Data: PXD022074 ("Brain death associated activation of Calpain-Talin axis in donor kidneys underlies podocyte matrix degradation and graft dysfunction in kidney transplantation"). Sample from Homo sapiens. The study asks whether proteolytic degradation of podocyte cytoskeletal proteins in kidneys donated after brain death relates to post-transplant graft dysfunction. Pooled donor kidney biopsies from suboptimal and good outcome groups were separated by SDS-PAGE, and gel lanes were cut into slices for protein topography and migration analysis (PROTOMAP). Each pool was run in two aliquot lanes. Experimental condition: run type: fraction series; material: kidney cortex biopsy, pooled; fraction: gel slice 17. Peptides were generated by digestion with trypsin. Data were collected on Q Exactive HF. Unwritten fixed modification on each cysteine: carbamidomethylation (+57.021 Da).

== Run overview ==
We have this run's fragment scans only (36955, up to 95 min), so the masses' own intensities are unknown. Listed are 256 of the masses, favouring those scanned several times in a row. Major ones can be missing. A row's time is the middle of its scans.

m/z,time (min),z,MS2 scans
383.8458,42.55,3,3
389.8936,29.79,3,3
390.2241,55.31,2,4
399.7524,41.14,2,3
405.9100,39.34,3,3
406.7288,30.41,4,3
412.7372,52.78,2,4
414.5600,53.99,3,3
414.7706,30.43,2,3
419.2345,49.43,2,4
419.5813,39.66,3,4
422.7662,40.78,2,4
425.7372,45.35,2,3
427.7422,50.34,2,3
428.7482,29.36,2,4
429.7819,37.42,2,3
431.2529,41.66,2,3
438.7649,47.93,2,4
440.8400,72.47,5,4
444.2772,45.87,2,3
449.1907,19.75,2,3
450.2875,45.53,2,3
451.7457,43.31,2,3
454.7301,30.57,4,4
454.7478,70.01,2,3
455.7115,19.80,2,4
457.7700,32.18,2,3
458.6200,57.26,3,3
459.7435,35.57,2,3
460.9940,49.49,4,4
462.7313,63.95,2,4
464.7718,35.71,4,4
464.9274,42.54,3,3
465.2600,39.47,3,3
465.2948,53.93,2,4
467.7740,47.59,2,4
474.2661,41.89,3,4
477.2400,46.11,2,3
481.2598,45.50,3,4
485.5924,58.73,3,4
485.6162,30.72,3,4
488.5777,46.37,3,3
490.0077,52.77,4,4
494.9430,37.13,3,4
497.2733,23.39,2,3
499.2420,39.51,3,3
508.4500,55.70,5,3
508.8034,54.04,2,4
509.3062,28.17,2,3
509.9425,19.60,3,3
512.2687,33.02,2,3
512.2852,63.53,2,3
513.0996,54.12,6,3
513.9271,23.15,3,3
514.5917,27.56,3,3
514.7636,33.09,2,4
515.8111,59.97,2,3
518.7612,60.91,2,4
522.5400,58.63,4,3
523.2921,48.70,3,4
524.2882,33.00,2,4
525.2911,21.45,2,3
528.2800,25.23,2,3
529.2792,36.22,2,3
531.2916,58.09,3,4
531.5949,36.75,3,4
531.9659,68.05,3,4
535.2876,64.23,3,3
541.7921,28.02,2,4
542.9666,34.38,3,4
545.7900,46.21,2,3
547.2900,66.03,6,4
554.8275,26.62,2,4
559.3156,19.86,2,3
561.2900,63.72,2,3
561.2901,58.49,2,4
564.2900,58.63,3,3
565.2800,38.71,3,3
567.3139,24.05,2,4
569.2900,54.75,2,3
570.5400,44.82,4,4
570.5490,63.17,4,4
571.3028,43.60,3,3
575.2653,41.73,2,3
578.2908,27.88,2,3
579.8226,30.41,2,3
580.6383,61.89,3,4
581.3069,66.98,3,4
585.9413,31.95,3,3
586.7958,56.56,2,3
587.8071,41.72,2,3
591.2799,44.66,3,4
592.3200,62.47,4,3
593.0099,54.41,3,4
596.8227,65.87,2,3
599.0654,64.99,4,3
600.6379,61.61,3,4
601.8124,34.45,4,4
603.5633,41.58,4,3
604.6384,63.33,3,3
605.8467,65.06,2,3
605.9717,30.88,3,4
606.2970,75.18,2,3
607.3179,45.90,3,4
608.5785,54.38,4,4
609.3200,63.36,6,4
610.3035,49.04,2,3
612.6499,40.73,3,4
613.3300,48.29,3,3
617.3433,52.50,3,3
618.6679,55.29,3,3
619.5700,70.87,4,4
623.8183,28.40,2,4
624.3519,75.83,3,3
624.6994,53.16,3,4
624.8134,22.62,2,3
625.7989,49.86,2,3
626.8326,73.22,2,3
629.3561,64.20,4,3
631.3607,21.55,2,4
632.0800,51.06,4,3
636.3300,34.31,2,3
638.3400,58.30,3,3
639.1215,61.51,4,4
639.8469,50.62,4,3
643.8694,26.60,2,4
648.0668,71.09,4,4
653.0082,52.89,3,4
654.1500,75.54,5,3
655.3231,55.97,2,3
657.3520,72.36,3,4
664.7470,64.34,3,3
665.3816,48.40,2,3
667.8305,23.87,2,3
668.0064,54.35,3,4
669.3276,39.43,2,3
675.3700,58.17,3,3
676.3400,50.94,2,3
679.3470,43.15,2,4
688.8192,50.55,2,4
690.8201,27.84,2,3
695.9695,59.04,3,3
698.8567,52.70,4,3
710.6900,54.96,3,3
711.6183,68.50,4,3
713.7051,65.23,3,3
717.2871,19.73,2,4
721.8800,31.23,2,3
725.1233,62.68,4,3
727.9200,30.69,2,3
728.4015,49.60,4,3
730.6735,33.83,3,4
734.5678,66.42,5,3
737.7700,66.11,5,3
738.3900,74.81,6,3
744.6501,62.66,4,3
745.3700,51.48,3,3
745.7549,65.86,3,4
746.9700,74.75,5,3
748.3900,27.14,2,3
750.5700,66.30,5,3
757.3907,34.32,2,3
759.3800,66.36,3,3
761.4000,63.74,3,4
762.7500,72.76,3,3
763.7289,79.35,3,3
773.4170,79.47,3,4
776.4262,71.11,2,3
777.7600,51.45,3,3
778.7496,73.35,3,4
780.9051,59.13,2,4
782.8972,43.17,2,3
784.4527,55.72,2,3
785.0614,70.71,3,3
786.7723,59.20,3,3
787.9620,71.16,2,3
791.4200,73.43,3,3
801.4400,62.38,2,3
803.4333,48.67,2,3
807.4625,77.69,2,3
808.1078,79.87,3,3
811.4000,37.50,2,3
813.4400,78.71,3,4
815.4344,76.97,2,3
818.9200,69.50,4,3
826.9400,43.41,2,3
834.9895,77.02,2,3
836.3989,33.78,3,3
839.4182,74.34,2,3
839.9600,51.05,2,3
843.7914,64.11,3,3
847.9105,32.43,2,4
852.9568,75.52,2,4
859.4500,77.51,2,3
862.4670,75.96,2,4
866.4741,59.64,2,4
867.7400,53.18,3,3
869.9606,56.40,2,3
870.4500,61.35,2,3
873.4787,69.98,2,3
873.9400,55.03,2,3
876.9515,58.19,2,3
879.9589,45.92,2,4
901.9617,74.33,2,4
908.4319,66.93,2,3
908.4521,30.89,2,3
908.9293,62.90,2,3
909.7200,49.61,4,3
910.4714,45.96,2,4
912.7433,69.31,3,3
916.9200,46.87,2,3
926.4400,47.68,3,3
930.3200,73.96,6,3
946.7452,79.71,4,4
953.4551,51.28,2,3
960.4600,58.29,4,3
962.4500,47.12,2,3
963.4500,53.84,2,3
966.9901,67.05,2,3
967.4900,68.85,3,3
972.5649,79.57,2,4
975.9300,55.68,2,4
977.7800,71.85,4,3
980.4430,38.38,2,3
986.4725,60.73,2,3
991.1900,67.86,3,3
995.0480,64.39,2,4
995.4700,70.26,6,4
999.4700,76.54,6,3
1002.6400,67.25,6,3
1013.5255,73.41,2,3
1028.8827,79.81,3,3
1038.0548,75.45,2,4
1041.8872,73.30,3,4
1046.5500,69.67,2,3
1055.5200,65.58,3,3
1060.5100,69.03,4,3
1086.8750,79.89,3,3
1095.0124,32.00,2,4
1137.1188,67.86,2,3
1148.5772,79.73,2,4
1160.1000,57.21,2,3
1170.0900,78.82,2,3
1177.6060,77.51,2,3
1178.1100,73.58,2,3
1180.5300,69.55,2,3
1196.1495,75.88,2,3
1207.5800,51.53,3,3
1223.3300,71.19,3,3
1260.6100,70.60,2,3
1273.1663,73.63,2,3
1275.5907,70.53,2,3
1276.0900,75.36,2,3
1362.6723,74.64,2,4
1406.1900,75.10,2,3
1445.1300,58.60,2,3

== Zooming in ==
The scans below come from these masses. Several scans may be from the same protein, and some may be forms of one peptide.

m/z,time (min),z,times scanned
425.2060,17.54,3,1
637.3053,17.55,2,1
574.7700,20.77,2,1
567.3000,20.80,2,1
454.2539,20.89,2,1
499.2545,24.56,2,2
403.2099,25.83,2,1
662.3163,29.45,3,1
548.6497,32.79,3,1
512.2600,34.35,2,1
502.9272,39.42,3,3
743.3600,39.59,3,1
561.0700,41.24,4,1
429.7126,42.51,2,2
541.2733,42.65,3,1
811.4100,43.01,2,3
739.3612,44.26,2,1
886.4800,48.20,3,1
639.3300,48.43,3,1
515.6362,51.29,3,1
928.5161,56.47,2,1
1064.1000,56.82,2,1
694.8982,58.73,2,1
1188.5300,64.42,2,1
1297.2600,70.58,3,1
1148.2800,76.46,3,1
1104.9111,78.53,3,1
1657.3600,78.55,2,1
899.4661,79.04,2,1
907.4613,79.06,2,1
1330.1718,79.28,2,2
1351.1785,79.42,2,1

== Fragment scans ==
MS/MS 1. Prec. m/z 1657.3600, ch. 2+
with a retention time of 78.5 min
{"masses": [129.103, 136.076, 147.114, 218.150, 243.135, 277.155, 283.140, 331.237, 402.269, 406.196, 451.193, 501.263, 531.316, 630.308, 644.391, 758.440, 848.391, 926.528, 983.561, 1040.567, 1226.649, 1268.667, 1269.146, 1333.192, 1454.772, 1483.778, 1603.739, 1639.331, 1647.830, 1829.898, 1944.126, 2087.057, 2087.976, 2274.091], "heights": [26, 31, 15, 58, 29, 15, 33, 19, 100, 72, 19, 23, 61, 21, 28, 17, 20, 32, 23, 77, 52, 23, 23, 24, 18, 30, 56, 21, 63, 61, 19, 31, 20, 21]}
Fragment matches: 129.103 y1-H2O, 136.076 immonium Y, 147.114 y1, 218.150 y2, 243.135 b2, 277.155 int LY, 283.140 int PAN, 331.237 y3, 402.269 y4, 406.196 b3, 501.263 b4-H2O, 531.316 y5, 630.308 b5-H2O, 644.391 y6, 758.440 y7, 848.391 b7, 926.528 y9, 983.561 y10, 1040.567 y11, 1226.649 y12, 1268.667 y24++, 1269.146 b23-H2O++, 1333.192 y25++, 1483.778 y15, 1603.739 b13, 1647.830 p-H2O++, 1829.898 b15, 2087.057 b18
Sequence: ELYLEEALQNERDLLGTVWGGPANLEAIAK picked at isotope +1
Probability: 0.99

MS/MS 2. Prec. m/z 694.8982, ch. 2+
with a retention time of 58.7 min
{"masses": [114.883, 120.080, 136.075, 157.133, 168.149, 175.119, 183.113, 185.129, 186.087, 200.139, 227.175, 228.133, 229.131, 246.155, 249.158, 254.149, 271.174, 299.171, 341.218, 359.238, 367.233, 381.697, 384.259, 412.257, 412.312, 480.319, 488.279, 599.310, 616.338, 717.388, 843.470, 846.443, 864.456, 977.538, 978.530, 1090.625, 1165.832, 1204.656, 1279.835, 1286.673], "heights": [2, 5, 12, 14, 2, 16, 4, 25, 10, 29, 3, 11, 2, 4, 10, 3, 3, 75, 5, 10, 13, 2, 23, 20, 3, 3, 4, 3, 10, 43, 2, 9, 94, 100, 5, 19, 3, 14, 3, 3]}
Fragment matches: 120.080 immonium F, 157.133 a2, 175.119 y1, 185.129 b2, 186.087 int AN, 200.139 int NI-CO, 227.175 int IL, 228.133 int NI, 229.131 y2-NH3, 246.155 y2, 271.174 a3, 299.171 b3, 341.218 int NIL, 359.238 y3, 384.259 a4, 412.257 b4, 488.279 y4, 599.310 y5-NH3, 616.338 y5, 717.388 y6, 846.443 y7-H2O, 864.456 y7, 977.538 y8, 1090.625 y9, 1204.656 y10
Sequence: LANILFTQELAR
Probability: 0.99

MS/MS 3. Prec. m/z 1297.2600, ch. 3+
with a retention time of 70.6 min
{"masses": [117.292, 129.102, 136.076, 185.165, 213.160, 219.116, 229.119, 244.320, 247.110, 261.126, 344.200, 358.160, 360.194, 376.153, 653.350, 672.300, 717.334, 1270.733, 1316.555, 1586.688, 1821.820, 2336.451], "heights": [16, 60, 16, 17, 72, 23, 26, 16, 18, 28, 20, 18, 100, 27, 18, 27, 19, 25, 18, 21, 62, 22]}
Fragment matches: 136.076 immonium Y, 185.165 a2, 213.160 b2, 360.194 b3, 717.334 b6, 1586.688 y26++, 1821.820 y15
Sequence: VLM(+15.99)VEEPSMNLEWLYGCPPPYHTFEEPVYMKS picked at isotope +1
Probability: 0.60

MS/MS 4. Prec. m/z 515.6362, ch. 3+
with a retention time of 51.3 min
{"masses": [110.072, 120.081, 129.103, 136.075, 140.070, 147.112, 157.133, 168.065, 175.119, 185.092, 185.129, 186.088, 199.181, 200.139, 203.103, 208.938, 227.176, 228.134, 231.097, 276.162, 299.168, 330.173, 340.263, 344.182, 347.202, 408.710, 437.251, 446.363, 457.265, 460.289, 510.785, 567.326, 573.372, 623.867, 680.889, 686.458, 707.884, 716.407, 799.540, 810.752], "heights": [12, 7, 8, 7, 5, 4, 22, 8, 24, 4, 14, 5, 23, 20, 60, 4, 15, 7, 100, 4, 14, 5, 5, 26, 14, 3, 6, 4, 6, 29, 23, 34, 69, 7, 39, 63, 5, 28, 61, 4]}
Relative to scan 2, the neutral mass is about 156.10 Da heavier. Shared peaks include that scan's b2, b3 and y1.
Fragment matches: 120.081 immonium F, 157.133 a2, 175.119 y1, 185.129 b2, 299.168 b3, 437.251 y7++, 510.785 y8++, 567.326 y9++, 623.867 y10++, 680.889 y11++, 716.407 y12++
Sequence: LANILFTQELARR
Probability: 0.99
Another precursor seems to contribute: TEIIILATR (2+, m/z 515.32): 231.097 b2, 344.182 b3, 347.202 y3, 457.265 b4, 460.289 y4, 573.372 y5, 686.458 y6, 799.540 y7

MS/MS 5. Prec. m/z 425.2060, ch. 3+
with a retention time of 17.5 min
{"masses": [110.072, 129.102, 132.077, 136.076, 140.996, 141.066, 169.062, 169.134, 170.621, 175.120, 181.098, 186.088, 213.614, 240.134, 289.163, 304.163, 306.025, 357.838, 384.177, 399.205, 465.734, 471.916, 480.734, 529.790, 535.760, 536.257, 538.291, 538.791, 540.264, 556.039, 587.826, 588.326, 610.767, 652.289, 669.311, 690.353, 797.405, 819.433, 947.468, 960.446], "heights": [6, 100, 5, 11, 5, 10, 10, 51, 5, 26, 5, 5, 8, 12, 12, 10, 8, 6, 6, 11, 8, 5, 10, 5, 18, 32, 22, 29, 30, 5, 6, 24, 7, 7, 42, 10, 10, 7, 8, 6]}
Fragment matches: 110.072 immonium H, 136.076 immonium Y, 169.062 b2-NH3, 175.120 y1, 186.088 b2, 213.614 y3++, 289.163 y2, 399.205 y6++, 480.734 y7++, 535.760 y8-H2O++, 536.257 y8-NH3++, 540.264 y4, 652.289 y5-NH3, 669.311 y5, 797.405 y6
Sequence: ANQYKENHNR
Probability: 0.99

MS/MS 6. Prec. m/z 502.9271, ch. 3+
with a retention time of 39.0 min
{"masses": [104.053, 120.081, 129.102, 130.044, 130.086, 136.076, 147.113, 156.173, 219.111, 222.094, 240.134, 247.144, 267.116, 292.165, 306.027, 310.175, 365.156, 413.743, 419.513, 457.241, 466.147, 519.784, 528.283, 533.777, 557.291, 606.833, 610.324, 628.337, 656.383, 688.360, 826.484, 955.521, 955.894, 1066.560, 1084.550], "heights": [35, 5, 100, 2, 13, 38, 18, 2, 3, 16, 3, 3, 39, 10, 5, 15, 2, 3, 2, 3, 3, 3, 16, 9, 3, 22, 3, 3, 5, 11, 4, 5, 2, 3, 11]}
Fragment matches: 104.053 immonium M, 120.081 immonium F, 129.102 y1-H2O, 130.086 y1-NH3, 136.076 immonium Y, 147.113 y1, 219.111 int AF, 267.116 a2, 292.165 y2-H2O, 310.175 y2, 413.743 y7++, 457.241 y3, 528.283 y4, 533.777 y9-H2O++, 606.833 y10++, 656.383 y5, 688.360 y11++, 826.484 y7, 955.521 y8, 1066.560 y9-H2O, 1084.550 y9
Sequence: MYKEEGLKAFYK
Probability: 0.99

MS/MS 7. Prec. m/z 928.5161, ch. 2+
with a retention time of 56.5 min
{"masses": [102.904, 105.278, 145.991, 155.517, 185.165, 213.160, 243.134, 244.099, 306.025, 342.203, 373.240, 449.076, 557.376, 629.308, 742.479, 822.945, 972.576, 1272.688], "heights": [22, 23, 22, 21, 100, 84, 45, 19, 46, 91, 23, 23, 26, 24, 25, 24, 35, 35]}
Fragment matches: 185.165 a2, 213.160 b2, 243.134 int IE, 342.203 b3, 557.376 y5, 742.479 y7, 972.576 y9, 1272.688 y11
Sequence: VIELENWTEGKGLIVR
Probability: 0.90

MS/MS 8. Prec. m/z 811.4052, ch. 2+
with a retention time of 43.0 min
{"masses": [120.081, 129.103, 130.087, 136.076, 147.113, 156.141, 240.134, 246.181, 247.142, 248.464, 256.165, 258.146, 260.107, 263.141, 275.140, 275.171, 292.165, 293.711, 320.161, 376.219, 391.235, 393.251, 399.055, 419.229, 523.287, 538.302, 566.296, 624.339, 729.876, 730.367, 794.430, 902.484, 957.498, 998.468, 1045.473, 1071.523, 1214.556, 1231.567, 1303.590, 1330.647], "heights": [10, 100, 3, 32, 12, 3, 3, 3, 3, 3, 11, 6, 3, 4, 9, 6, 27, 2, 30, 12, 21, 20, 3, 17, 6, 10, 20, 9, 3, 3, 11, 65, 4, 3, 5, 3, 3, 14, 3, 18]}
Fragment matches: 120.081 immonium F, 129.103 y1-H2O, 130.087 y1-NH3, 136.076 immonium Y, 147.113 y1, 258.146 y2-NH3, 260.107 int VC, 275.140 b2-NH3, 275.171 y2, 292.165 b2, 376.219 y3, 391.235 b3, 419.229 int GLTF, 523.287 y4, 624.339 y5, 729.876 y12++, 794.430 y7, 957.498 y8, 998.468 b8, 1214.556 y10-NH3, 1231.567 y10, 1330.647 y11
Sequence: YKVCNYGLTFTQK
Probability: 0.99

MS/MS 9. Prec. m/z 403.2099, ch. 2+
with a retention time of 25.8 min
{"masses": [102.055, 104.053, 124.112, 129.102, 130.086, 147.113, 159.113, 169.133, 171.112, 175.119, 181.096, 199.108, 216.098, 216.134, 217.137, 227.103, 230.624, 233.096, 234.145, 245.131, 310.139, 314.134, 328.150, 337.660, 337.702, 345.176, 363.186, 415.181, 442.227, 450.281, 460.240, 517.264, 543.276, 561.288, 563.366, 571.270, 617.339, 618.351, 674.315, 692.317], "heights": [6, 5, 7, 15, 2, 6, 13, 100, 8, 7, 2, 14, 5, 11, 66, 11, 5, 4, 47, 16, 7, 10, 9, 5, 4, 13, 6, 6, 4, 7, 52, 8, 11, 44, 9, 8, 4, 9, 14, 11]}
Fragment matches: 102.055 immonium E, 104.053 immonium M, 129.102 y1-H2O, 130.086 y1-NH3, 147.113 y1, 171.112 int TP-CO, 181.096 int TP-H2O, 199.108 int TP, 216.134 y2-H2O, 217.137 a2, 227.103 int PE, 230.624 y4++, 233.096 int MT, 234.145 y2, 245.131 b2, 310.139 int TPE-H2O, 314.134 int PES, 328.150 int TPE, 337.660 y6-H2O++, 345.176 y3-H2O, 363.186 y3, 415.181 int TPES, 442.227 y4-H2O, 460.240 y4, 543.276 y5-H2O, 561.288 y5, 674.315 y6-H2O
Sequence: LMTPESK
Probability: 0.98

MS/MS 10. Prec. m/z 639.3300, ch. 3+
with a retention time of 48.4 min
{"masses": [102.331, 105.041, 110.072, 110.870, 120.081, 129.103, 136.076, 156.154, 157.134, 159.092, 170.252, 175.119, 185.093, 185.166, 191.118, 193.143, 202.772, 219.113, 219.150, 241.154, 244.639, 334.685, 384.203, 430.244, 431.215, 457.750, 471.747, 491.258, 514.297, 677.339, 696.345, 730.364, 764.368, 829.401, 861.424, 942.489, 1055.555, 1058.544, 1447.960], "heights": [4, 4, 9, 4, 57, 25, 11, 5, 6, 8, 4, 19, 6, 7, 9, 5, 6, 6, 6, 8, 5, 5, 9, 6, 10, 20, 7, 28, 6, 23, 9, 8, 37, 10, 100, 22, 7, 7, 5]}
Fragment matches: 110.072 immonium H, 120.081 immonium F, 159.092 immonium W, 175.119 y1, 185.093 int PS, 219.150 a2, 384.203 b3, 431.215 y8++, 471.747 b8++, 491.258 y5, 677.339 y6, 764.368 y7, 829.401 b7, 861.424 y8, 942.489 b8
Sequence: FVHKEMGIIPSWGGTTR
Probability: 0.90

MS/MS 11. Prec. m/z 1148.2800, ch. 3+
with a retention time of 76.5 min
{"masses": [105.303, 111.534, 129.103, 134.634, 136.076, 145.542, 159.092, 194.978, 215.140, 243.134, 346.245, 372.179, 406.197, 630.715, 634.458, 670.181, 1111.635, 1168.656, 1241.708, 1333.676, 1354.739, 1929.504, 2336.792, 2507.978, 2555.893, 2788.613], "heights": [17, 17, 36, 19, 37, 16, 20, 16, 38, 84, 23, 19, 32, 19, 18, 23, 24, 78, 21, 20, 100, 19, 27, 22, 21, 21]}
Fragment matches: 129.103 y1-H2O, 136.076 immonium Y, 159.092 immonium W, 215.140 a2, 243.134 b2, 346.245 y3, 406.197 b3, 1111.635 y11, 1168.656 y12, 1354.739 y13
Sequence: ELYLEEALQNERDLLGTVWGGPANLEAIAKK picked at isotope +2
Probability: 0.55

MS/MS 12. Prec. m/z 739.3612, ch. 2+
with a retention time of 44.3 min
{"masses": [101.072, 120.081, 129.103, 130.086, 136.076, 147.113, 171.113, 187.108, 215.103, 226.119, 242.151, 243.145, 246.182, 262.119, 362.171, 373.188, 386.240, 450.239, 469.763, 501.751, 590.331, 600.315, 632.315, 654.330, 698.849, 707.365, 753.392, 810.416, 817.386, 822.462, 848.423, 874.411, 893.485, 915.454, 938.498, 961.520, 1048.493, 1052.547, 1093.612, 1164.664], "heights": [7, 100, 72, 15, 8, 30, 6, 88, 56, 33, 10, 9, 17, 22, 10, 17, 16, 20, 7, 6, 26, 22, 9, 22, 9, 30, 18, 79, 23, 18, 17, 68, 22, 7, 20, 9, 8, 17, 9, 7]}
Fragment matches: 120.081 immonium F, 129.103 y1-H2O, 130.086 y1-NH3, 136.076 immonium Y, 147.113 y1, 187.108 a2, 215.103 b2, 243.145 int NK, 246.182 y2, 262.119 int FN, 362.171 b3, 386.240 y4-CH4SO, 450.239 y4, 501.751 y9++, 590.331 y6-CH4SO, 600.315 y11-CH4SO++, 632.315 y11++, 654.330 y6, 707.365 p-CH4SO++, 753.392 y7-CH4SO, 810.416 y8-CH4SO, 817.386 y7, 874.411 y8, 1052.547 y10-CH4SO
Sequence: DVFNKGYGFGM(+15.99)VK
Probability: 0.99

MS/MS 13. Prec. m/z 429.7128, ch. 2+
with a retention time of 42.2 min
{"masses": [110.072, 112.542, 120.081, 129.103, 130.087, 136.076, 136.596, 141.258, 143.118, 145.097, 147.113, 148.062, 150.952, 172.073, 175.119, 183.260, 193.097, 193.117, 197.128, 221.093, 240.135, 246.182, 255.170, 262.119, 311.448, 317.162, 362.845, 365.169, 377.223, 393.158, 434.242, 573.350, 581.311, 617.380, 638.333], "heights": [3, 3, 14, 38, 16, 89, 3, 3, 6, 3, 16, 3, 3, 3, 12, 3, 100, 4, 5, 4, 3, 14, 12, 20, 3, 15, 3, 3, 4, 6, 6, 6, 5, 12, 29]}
Fragment matches: 120.081 immonium F, 129.103 y1-H2O, 130.087 y1-NH3, 136.076 immonium Y, 147.113 y1, 193.097 a2, 221.093 b2, 246.182 y2, 262.119 int GFG, 377.223 y3, 393.158 int GFGM, 434.242 y4, 581.311 y5, 638.333 y6
Sequence: GYGFGMVK
Probability: 0.99

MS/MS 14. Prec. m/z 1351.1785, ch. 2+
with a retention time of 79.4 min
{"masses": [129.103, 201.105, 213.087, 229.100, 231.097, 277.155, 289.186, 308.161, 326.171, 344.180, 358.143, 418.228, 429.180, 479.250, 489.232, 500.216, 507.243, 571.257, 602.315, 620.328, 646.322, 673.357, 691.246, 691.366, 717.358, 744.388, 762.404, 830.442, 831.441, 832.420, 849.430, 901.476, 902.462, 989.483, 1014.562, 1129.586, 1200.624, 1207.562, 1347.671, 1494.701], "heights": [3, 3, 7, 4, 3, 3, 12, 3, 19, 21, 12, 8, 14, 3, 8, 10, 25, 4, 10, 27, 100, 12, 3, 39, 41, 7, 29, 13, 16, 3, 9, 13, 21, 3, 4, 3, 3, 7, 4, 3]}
Fragment matches: 129.103 y1-H2O, 201.105 int PM-CO, 213.087 b2-H2O, 229.100 int PM, 231.097 b2, 277.155 int LY, 289.186 y3, 326.171 b3-H2O, 344.180 b3, 358.143 int PME, 418.228 y4, 429.180 int APME, 479.250 a4, 489.232 b4-H2O, 500.216 int PMEAA, 507.243 b4, 602.315 b5-H2O, 620.328 b5, 646.322 y6, 673.357 b6-H2O, 691.366 b6, 717.358 y7, 744.388 b7-H2O, 762.404 b7, 830.442 y8, 849.430 b8, 901.476 y9, 902.462 b9-H2O, 989.483 b10-H2O, 1014.562 y10, 1129.586 y11, 1200.624 y12
Sequence: (+42.01)-TSLYLAASASAEFFADIALAPMEAAK
Probability: 0.90

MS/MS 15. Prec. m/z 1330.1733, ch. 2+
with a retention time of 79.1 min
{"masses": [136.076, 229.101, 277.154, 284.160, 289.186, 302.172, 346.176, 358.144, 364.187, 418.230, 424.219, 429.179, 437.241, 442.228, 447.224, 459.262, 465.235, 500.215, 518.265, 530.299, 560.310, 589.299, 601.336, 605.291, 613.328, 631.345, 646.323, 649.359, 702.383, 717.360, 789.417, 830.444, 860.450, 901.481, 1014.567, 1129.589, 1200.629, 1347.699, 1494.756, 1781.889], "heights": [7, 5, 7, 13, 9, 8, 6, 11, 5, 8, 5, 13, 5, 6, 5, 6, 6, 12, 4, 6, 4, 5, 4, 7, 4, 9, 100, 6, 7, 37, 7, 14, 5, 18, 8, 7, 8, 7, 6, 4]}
Compared with scan 14, this peptide measures about 42.01 Da lighter. The peaks in common include scan 14's y4, y6, y7, y8, y9, y10, y11 and y12. Moved by the same mass: that scan's b3 to 302.172, b4 to 465.235, b6 to 649.359.
Fragment matches: 136.076 immonium Y, 229.101 int PM, 277.154 int LY, 284.160 b3-H2O, 289.186 y3, 302.172 b3, 346.176 int SLY-H2O, 358.144 int PME, 364.187 int SLY, 418.230 y4, 429.179 int APME, 437.241 a4, 447.224 b4-H2O, 465.235 b4, 500.215 int PMEAA, 560.310 b5-H2O, 631.345 b6-H2O, 646.323 y6, 649.359 b6, 702.383 b7-H2O, 717.360 y7, 789.417 b8-H2O, 830.444 y8, 860.450 b9-H2O, 901.481 y9, 1014.567 y10, 1129.589 y11, 1200.629 y12, 1347.699 y13, 1494.756 y14, 1781.889 y17
Sequence: TSLYLAASASAEFFADIALAPMEAAK
Probability: 0.99

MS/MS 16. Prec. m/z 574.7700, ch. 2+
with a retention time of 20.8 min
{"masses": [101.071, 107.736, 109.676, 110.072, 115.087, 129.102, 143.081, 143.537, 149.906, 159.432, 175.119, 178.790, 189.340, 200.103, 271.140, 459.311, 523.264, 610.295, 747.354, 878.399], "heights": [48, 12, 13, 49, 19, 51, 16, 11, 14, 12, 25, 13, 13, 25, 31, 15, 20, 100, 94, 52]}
Fragment matches: 101.071 immonium Q, 110.072 immonium H, 115.087 a2, 143.081 b2, 175.119 y1, 200.103 int AQ, 271.140 b3, 523.264 y4, 610.295 y5, 747.354 y6, 878.399 y7
Sequence: AAQMHSGYQR
Probability: 0.99

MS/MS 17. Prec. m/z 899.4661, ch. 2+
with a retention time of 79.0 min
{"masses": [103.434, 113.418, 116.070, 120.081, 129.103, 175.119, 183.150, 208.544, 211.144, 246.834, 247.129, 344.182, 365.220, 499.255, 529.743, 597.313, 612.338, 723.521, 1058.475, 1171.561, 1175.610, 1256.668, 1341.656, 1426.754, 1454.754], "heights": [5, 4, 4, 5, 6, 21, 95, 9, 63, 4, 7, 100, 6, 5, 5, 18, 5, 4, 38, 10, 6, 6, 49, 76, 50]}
Fragment matches: 183.150 int LP-CO, 211.144 int LP, 247.129 y2, 344.182 y3, 529.743 b8++, 597.313 b4, 1058.475 b8, 1171.561 b9, 1341.656 b11, 1426.754 a12, 1454.754 b12
Sequence: (+26.02)-RLWDVSCDLLGLPID
Probability: 0.35

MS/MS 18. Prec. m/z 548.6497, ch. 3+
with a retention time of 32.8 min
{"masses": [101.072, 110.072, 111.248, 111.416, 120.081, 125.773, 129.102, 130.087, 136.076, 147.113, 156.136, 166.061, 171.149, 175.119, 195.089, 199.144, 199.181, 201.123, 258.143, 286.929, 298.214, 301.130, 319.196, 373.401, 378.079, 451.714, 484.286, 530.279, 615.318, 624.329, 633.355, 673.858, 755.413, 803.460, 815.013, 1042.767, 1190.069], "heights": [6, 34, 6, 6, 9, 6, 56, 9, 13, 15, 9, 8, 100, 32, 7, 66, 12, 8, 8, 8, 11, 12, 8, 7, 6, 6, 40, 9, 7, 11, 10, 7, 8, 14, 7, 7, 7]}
Fragment matches: 129.102 y1-H2O, 130.087 y1-NH3, 147.113 y1, 171.149 a2, 199.144 b2, 201.123 y2-NH3, 258.143 int KE, 298.214 b3, 319.196 y3, 615.318 y13-H2O++, 624.329 y13++, 633.355 y6, 673.858 y14++, 803.460 y8
Sequence: VVVVTGANTGIGKETAK
Probability: 0.90

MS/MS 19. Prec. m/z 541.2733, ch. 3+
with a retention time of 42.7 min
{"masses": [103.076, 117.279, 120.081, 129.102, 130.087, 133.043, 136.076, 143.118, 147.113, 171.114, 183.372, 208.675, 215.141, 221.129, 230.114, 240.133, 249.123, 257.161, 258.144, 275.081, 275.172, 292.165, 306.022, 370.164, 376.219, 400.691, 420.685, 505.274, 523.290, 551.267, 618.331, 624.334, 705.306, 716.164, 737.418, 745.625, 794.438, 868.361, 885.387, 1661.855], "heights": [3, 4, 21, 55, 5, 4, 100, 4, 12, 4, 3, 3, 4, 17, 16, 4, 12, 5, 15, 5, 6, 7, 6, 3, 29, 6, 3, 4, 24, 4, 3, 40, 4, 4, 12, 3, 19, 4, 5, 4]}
Same neutral mass as scan 8, at another charge and at about the same time. Shared peaks include scan 8's b2, y1, y2, y3, y4, y5 and y7.
Fragment matches: 120.081 immonium F, 129.102 y1-H2O, 130.087 y1-NH3, 133.043 immonium C(cam), 136.076 immonium Y, 143.118 int GL-CO, 147.113 y1, 171.114 int GL, 215.141 int LT, 221.129 int TF-CO, 230.114 int TQ, 249.123 int TF, 257.161 y2-H2O, 258.144 y2-NH3, 275.081 int CN, 275.172 y2, 292.165 b2, 376.219 y3, 505.274 y4-H2O, 523.290 y4, 551.267 b4, 624.334 y5, 737.418 y6, 794.438 y7, 868.361 b7-NH3, 885.387 b7
Sequence: YKVCNYGLTFTQK
Probability: 0.99

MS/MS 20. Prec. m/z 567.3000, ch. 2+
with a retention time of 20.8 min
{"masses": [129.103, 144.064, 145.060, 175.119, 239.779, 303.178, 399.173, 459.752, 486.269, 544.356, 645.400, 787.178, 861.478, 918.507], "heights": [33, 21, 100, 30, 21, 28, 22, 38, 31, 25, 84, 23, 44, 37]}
Fragment matches: 145.060 b2, 175.119 y1, 303.178 y2, 459.752 y8++, 486.269 y9-H2O++, 544.356 y4, 645.400 y5, 861.478 y7, 918.507 y8
Sequence: SGAGSETLKQR
Probability: 0.99

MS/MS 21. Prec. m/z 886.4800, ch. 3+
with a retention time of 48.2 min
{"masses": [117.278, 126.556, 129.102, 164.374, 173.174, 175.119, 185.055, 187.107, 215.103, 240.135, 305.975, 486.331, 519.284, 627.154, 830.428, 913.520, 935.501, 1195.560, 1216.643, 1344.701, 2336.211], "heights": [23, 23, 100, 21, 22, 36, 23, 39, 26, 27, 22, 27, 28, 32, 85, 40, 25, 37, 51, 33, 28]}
Fragment matches: 175.119 y1, 187.107 a2, 215.103 b2, 486.331 y4, 913.520 y8, 1216.643 y11, 1344.701 y12
Sequence: DVEKGELVAKEIQTTTGNQQVLVR picked at isotope +2
Probability: 0.80
Could also be: DVEKGELVAKEIQ(+0.98)TTTGNQQVLVR picked at isotope +1 - 0.05
Deamidation and a 13C precursor both add about 1 Da.

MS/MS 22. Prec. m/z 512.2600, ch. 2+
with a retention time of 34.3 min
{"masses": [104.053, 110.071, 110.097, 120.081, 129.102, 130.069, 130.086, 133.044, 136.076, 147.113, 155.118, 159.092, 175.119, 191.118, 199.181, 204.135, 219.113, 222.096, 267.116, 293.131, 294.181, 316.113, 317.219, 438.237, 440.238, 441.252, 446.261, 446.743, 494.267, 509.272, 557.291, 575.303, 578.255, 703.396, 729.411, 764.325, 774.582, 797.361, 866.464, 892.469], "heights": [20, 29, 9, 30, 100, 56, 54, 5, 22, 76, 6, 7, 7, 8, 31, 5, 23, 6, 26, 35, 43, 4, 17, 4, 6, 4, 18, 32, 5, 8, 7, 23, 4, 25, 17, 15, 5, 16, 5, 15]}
Fragment matches: 104.053 immonium M, 129.102 y1-H2O, 130.069 a1, 130.086 y1-NH3, 136.076 immonium Y, 147.113 y1, 293.131 a2, 316.113 int EEG, 317.219 y3, 446.261 y4, 557.291 y5-H2O, 575.303 y5, 578.255 b4, 703.396 y6, 764.325 b6, 866.464 y7
Sequence: (+26.02)-MYKEEGLK
Probability: 0.80

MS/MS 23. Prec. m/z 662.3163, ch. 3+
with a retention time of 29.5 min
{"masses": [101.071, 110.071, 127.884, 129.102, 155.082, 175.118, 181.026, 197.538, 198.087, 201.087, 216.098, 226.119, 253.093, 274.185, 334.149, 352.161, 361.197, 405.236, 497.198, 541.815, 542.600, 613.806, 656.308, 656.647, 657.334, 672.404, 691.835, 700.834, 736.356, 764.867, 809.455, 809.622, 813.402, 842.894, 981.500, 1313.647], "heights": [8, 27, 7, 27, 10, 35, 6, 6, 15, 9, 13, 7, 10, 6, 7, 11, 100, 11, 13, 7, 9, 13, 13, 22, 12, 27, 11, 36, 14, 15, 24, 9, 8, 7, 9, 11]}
Fragment matches: 101.071 a1, 110.071 immonium H, 155.082 int GP, 175.118 y1, 198.087 b2-H2O, 216.098 b2, 226.119 int PGA, 253.093 int DH, 274.185 y2, 405.236 y7++, 497.198 b6-NH3, 613.806 y12++, 656.308 p-H2O+++, 656.647 p-NH3+++, 657.334 y13++, 672.404 y6, 691.835 y14-H2O++, 700.834 y14++, 736.356 y15++, 764.867 y16++, 809.455 y7, 813.402 y17++, 981.500 y9, 1313.647 y13
Sequence: QSSGPGASSGTSGDHGELVVR
Probability: 0.99

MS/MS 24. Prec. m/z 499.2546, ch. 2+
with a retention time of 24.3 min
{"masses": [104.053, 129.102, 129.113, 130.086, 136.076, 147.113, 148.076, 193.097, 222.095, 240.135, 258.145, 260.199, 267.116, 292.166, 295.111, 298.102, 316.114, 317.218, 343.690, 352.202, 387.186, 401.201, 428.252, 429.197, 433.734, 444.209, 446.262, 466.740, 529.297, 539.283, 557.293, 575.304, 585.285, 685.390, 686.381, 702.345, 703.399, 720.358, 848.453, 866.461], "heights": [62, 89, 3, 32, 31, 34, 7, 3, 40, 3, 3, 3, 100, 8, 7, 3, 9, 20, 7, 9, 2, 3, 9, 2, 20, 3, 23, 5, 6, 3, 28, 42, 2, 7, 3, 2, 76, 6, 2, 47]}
Compared with scan 6, this peptide measures about 509.26 Da lighter. Recurring here: that scan's y1. Moved by the same mass, divided by the ion's charge: scan 6's y7 to 317.218 (y3 here), y8 to 446.262 (y4 here), y10++ to 352.202 (y6++ here), y11++ to 433.734 (y7++ here).
Fragment matches: 104.053 immonium M, 129.102 y1-H2O, 130.086 y1-NH3, 136.076 immonium Y, 147.113 y1, 240.135 int KE-H2O, 258.145 int KE, 260.199 y2, 267.116 a2, 292.166 int YK, 295.111 b2, 298.102 int EEG-H2O, 316.114 int EEG, 317.218 y3, 343.690 y6-NH3++, 352.202 y6++, 387.186 int KEE, 428.252 y4-H2O, 429.197 int EEGL, 433.734 y7++, 444.209 int KEEG, 446.262 y4, 557.293 y5-H2O, 575.304 y5, 685.390 y6-H2O, 703.399 y6, 848.453 y7-H2O, 866.461 y7
Sequence: MYKEEGLK
Probability: 0.99

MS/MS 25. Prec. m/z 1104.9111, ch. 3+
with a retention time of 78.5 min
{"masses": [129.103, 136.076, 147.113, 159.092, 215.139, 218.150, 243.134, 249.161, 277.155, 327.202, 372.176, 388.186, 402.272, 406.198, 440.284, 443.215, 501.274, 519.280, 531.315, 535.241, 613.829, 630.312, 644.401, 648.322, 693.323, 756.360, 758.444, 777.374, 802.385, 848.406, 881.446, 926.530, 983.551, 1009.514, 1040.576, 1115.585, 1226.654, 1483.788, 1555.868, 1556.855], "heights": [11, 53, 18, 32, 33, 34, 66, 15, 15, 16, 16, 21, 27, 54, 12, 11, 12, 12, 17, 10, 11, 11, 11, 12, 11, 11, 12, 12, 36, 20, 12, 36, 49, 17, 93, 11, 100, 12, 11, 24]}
Fragment matches: 129.103 y1-H2O, 136.076 immonium Y, 147.113 y1, 159.092 immonium W, 215.139 a2, 218.150 y2, 243.134 b2, 249.161 int LY-CO, 277.155 int LY, 372.176 int LEE, 388.186 b3-H2O, 402.272 y4, 406.198 b3, 443.215 int LEEA, 501.274 b4-H2O, 519.280 b4, 531.315 y5, 535.241 int YLEE, 613.829 y12++, 630.312 b5-H2O, 644.401 y6, 648.322 b5, 758.444 y7, 777.374 b6, 802.385 b13++, 848.406 b7, 926.530 y9, 983.551 y10, 1040.576 y11, 1226.654 y12, 1483.788 y15
Sequence: ELYLEEALQNERDLLGTVWGGPANLEAIAK
Probability: 0.99

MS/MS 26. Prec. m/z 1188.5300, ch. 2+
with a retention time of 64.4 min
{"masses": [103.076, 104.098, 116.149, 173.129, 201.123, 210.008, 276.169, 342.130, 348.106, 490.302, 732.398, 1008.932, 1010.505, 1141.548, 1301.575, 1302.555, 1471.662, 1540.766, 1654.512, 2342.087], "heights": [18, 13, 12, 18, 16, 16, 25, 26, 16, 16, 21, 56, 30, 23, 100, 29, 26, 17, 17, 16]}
Fragment matches: 173.129 a2, 201.123 b2, 276.169 y2, 342.130 int PED, 490.302 y4, 732.398 y6, 1008.932 y17++, 1010.505 y8, 1141.548 y9, 1301.575 y10
Sequence: SLGTPEDGM(+15.99)AVCMFMQNTLTR picked at isotope +1
Probability: 0.90

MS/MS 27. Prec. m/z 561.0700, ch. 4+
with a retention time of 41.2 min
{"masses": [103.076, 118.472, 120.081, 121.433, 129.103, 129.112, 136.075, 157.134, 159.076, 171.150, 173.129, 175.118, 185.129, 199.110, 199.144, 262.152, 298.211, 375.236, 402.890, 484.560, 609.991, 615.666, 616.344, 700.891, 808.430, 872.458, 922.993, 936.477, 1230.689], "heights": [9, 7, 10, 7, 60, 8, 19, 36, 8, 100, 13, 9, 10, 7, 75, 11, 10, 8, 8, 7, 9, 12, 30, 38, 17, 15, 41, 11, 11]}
Compared with scan 18, the neutral mass is about 597.32 Da heavier. Shared peaks include that scan's b2 and b3. Shifted by that mass, divided by the ion's charge: that scan's y6 to 1230.689 (y11 here), y13++ to 922.993 (y18++ here).
Fragment matches: 129.112 immonium R, 157.134 int LA-CO, 159.076 int TG, 171.150 a2, 175.118 y1, 185.129 int LA, 199.144 b2, 298.211 b3, 615.666 y18+++, 616.344 y5, 700.891 y13++, 808.430 y15++, 872.458 y17++, 922.993 y18++, 1230.689 y11
Sequence: VVVVTGANTGIGKETAKELAQR
Probability: 0.90

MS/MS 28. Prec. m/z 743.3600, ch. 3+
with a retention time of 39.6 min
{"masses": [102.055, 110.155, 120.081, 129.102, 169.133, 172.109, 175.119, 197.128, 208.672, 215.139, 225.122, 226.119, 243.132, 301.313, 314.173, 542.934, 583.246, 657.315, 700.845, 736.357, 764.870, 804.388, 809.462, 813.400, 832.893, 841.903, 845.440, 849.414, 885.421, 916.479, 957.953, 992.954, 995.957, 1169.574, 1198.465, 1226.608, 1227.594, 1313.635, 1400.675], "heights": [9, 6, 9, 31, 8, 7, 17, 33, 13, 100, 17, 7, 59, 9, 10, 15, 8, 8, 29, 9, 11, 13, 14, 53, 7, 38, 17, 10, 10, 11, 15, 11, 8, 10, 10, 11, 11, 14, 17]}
Compared with scan 23, this peptide measures about 243.13 Da heavier. Recurring here: scan 23's y1, y7, y13, y14++, y15++, y16++ and y17++.
Fragment matches: 102.055 immonium E, 175.119 y1, 226.119 int PGA, 657.315 y13++, 700.845 y14++, 736.357 y15++, 764.870 y16++, 804.388 y17-H2O++, 809.462 y7, 813.400 y17++, 832.893 y18-H2O++, 841.903 y18++, 885.421 y19++, 992.954 y21++, 1169.574 y11, 1226.608 y12, 1313.635 y13, 1400.675 y14
Sequence: SRQSSGPGASSGTSGDHGELVVR
Probability: 0.99

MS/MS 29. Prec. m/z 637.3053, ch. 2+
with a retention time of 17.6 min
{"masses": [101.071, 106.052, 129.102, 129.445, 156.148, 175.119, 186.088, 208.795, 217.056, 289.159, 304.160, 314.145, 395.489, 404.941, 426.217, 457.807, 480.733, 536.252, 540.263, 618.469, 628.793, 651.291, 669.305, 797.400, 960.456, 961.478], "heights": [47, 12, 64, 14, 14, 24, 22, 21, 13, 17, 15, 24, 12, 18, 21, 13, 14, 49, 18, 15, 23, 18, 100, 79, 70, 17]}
The same neutral mass as scan 5, in a different charge state and at about the same time. Recurring here: scan 5's b2, y1, y2, y4, y5, y6 and y7++.
Fragment matches: 101.071 immonium Q, 175.119 y1, 186.088 b2, 289.159 y2, 314.145 b3, 426.217 y3, 480.733 y7++, 536.252 y8-NH3++, 540.263 y4, 628.793 p-NH3++, 651.291 y5-H2O, 669.305 y5, 797.400 y6, 960.456 y7
Sequence: ANQYKENHNR
Probability: 0.99

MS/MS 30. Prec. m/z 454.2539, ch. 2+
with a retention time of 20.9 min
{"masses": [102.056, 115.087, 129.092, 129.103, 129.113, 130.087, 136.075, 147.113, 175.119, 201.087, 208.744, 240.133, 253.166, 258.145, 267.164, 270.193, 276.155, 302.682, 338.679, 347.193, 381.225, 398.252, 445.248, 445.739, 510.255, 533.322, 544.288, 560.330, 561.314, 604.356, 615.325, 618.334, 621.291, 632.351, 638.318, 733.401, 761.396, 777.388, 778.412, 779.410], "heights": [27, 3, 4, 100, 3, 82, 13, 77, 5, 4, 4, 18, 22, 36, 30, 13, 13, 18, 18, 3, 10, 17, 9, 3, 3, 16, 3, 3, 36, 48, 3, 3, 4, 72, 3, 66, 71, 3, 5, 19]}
Fragment matches: 102.056 immonium E, 129.103 y1-H2O, 129.113 immonium R, 130.087 y1-NH3, 136.075 immonium Y, 147.113 y1, 201.087 int AE, 253.166 b2-NH3, 258.145 y2-H2O, 270.193 b2, 276.155 y2, 347.193 y3, 381.225 b3-NH3, 398.252 b3, 445.248 p-H2O++, 445.739 p-NH3++, 510.255 y4, 533.322 a4, 544.288 b4-NH3, 561.314 b4, 604.356 a5, 615.325 b5-NH3, 621.291 y5-NH3, 632.351 b5, 638.318 y5, 733.401 a6, 761.396 b6, 777.388 y6-NH3
Sequence: LRQYAEK
Probability: 0.99

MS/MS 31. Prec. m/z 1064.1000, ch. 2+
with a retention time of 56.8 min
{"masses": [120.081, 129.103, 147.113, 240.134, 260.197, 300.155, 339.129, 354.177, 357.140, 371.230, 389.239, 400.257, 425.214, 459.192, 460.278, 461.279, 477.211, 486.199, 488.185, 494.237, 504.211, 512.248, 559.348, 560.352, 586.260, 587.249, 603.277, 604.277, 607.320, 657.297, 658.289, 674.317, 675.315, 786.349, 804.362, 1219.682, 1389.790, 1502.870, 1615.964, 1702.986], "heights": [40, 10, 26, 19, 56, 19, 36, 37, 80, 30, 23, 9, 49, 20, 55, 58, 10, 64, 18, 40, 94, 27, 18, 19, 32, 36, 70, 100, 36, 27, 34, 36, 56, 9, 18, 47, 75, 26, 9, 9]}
Fragment matches: 129.103 y1-H2O, 147.113 y1, 240.134 b2, 354.177 b3, 371.230 int SLIG, 400.257 y4, 425.214 b4, 494.237 b5-H2O, 512.248 b5, 607.320 b6-H2O, 1219.682 y11, 1389.790 y13, 1502.870 y14, 1615.964 y15, 1702.986 y16
Sequence: (+26.02)-VNNASLIGLGYTQTLRPGVK
Probability: 0.40

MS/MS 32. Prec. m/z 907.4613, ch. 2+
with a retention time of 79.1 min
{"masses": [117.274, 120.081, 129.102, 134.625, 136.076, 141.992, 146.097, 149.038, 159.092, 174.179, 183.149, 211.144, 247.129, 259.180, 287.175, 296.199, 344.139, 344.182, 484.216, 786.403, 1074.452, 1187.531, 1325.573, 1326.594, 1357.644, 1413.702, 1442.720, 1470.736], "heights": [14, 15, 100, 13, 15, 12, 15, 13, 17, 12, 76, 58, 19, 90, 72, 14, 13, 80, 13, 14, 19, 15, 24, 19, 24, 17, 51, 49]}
Fragment matches: 159.092 immonium W, 247.129 y2, 344.182 y3, 1074.452 b8, 1187.531 b9, 1357.644 b11, 1470.736 b12
Sequence: (+42.01)-RLWDVSCDLLGLPID
Probability: 0.35

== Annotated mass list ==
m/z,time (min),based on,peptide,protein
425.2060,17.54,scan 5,ANQYKENHNR,COPS7B
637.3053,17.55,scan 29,ANQYKENHNR,COPS7B
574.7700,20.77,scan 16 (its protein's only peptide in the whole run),AAQMHSGYQR,RBM14 (rests on one peptide)
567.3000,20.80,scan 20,SGAGSETLKQR,NUBPL
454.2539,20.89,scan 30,LRQYAEK,EEF1D
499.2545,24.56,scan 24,MYKEEGLK,SLC25A3
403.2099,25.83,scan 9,LMTPESK,ECHDC1
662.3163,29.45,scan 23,QSSGPGASSGTSGDHGELVVR,a variant or close relative of EEF1D
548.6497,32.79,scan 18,VVVVTGANTGIGKETAK,RDH11
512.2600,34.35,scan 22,(+26.02)-MYKEEGLK (uncertain),"SLC25A3, if the peptide is right"
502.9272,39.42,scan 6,MYKEEGLKAFYK,SLC25A3
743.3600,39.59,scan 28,SRQSSGPGASSGTSGDHGELVVR,a variant or close relative of EEF1D
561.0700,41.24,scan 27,VVVVTGANTGIGKETAKELAQR,RDH11
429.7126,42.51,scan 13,GYGFGMVK,VDAC3
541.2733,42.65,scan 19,YKVCNYGLTFTQK,VDAC3
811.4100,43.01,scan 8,YKVCNYGLTFTQK,VDAC3
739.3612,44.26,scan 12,DVFNKGYGFGM(+15.99)VK,VDAC3
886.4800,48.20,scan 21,DVEKGELVAKEIQTTTGNQQVLVR picked at isotope +2 (uncertain),RDH11
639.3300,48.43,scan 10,FVHKEMGIIPSWGGTTR,ECHDC1
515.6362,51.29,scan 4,LANILFTQELARR,RDH11
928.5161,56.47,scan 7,VIELENWTEGKGLIVR,ECHDC1
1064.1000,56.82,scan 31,(+26.02)-VNNASLIGLGYTQTLRPGVK (only a guess),"VDAC3, if the peptide is right"
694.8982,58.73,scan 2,LANILFTQELAR,RDH11
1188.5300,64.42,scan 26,SLGTPEDGM(+15.99)AVCMFMQNTLTR picked at isotope +1,ECHDC1
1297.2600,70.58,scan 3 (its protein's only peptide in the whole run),VLM(+15.99)VEEPSMNLEWLYGCPPPYHTFEEPVYMKS picked at isotope +1 (uncertain),"MT-CO1, if the peptide is right (rests on one peptide)"
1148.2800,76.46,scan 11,ELYLEEALQNERDLLGTVWGGPANLEAIAKK picked at isotope +2 (uncertain),"ECHDC1, if the peptide is right"
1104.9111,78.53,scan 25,ELYLEEALQNERDLLGTVWGGPANLEAIAK,ECHDC1
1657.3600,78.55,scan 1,ELYLEEALQNERDLLGTVWGGPANLEAIAK picked at isotope +1,ECHDC1
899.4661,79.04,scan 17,(+26.02)-RLWDVSCDLLGLPID (only a guess),"RDH11, if the peptide is right"
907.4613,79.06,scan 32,(+42.01)-RLWDVSCDLLGLPID (only a guess),"RDH11, if the peptide is right"
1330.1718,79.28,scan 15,TSLYLAASASAEFFADIALAPMEAAK,SLC25A3
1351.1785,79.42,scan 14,(+42.01)-TSLYLAASASAEFFADIALAPMEAAK,SLC25A3

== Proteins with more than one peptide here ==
- Scans 1, 7, 9, 10, 25 and 26: 5 peptides of Ethylmalonyl-CoA decarboxylase (ECHDC1, Q9NTX5). These scans cover residues 90-105, 122-142, 173-179, 182-198 and 272-301 of its 307 residues. Scan 11 may belong here too.
- Scans 2, 4, 18, 21 and 27: 5 peptides of Retinol dehydrogenase 11 (RDH11, Q8TC12). These scans cover residues 43-64, 74-97 and 207-219 of its 318 residues. Scans 17 and 32 may belong here too.
- Scans 6, 14, 15 and 24: 3 peptides of Solute carrier family 25 member 3 (SLC25A3, Q00325). These scans cover residues 162-187 and 207-218 of its 362 residues. Scan 22 may belong here too.
- Scans 8, 12, 13 and 19: 3 peptides of Non-selective voltage-gated ion channel VDAC3 (VDAC3, Q9Y277). These scans cover residues 16-28 and 62-74 of its 283 residues. Scan 31 may belong here too.
- Scans 23, 28 and 30: 3 peptides of Elongation factor 1-delta (EEF1D, P29692) or of its close relatives.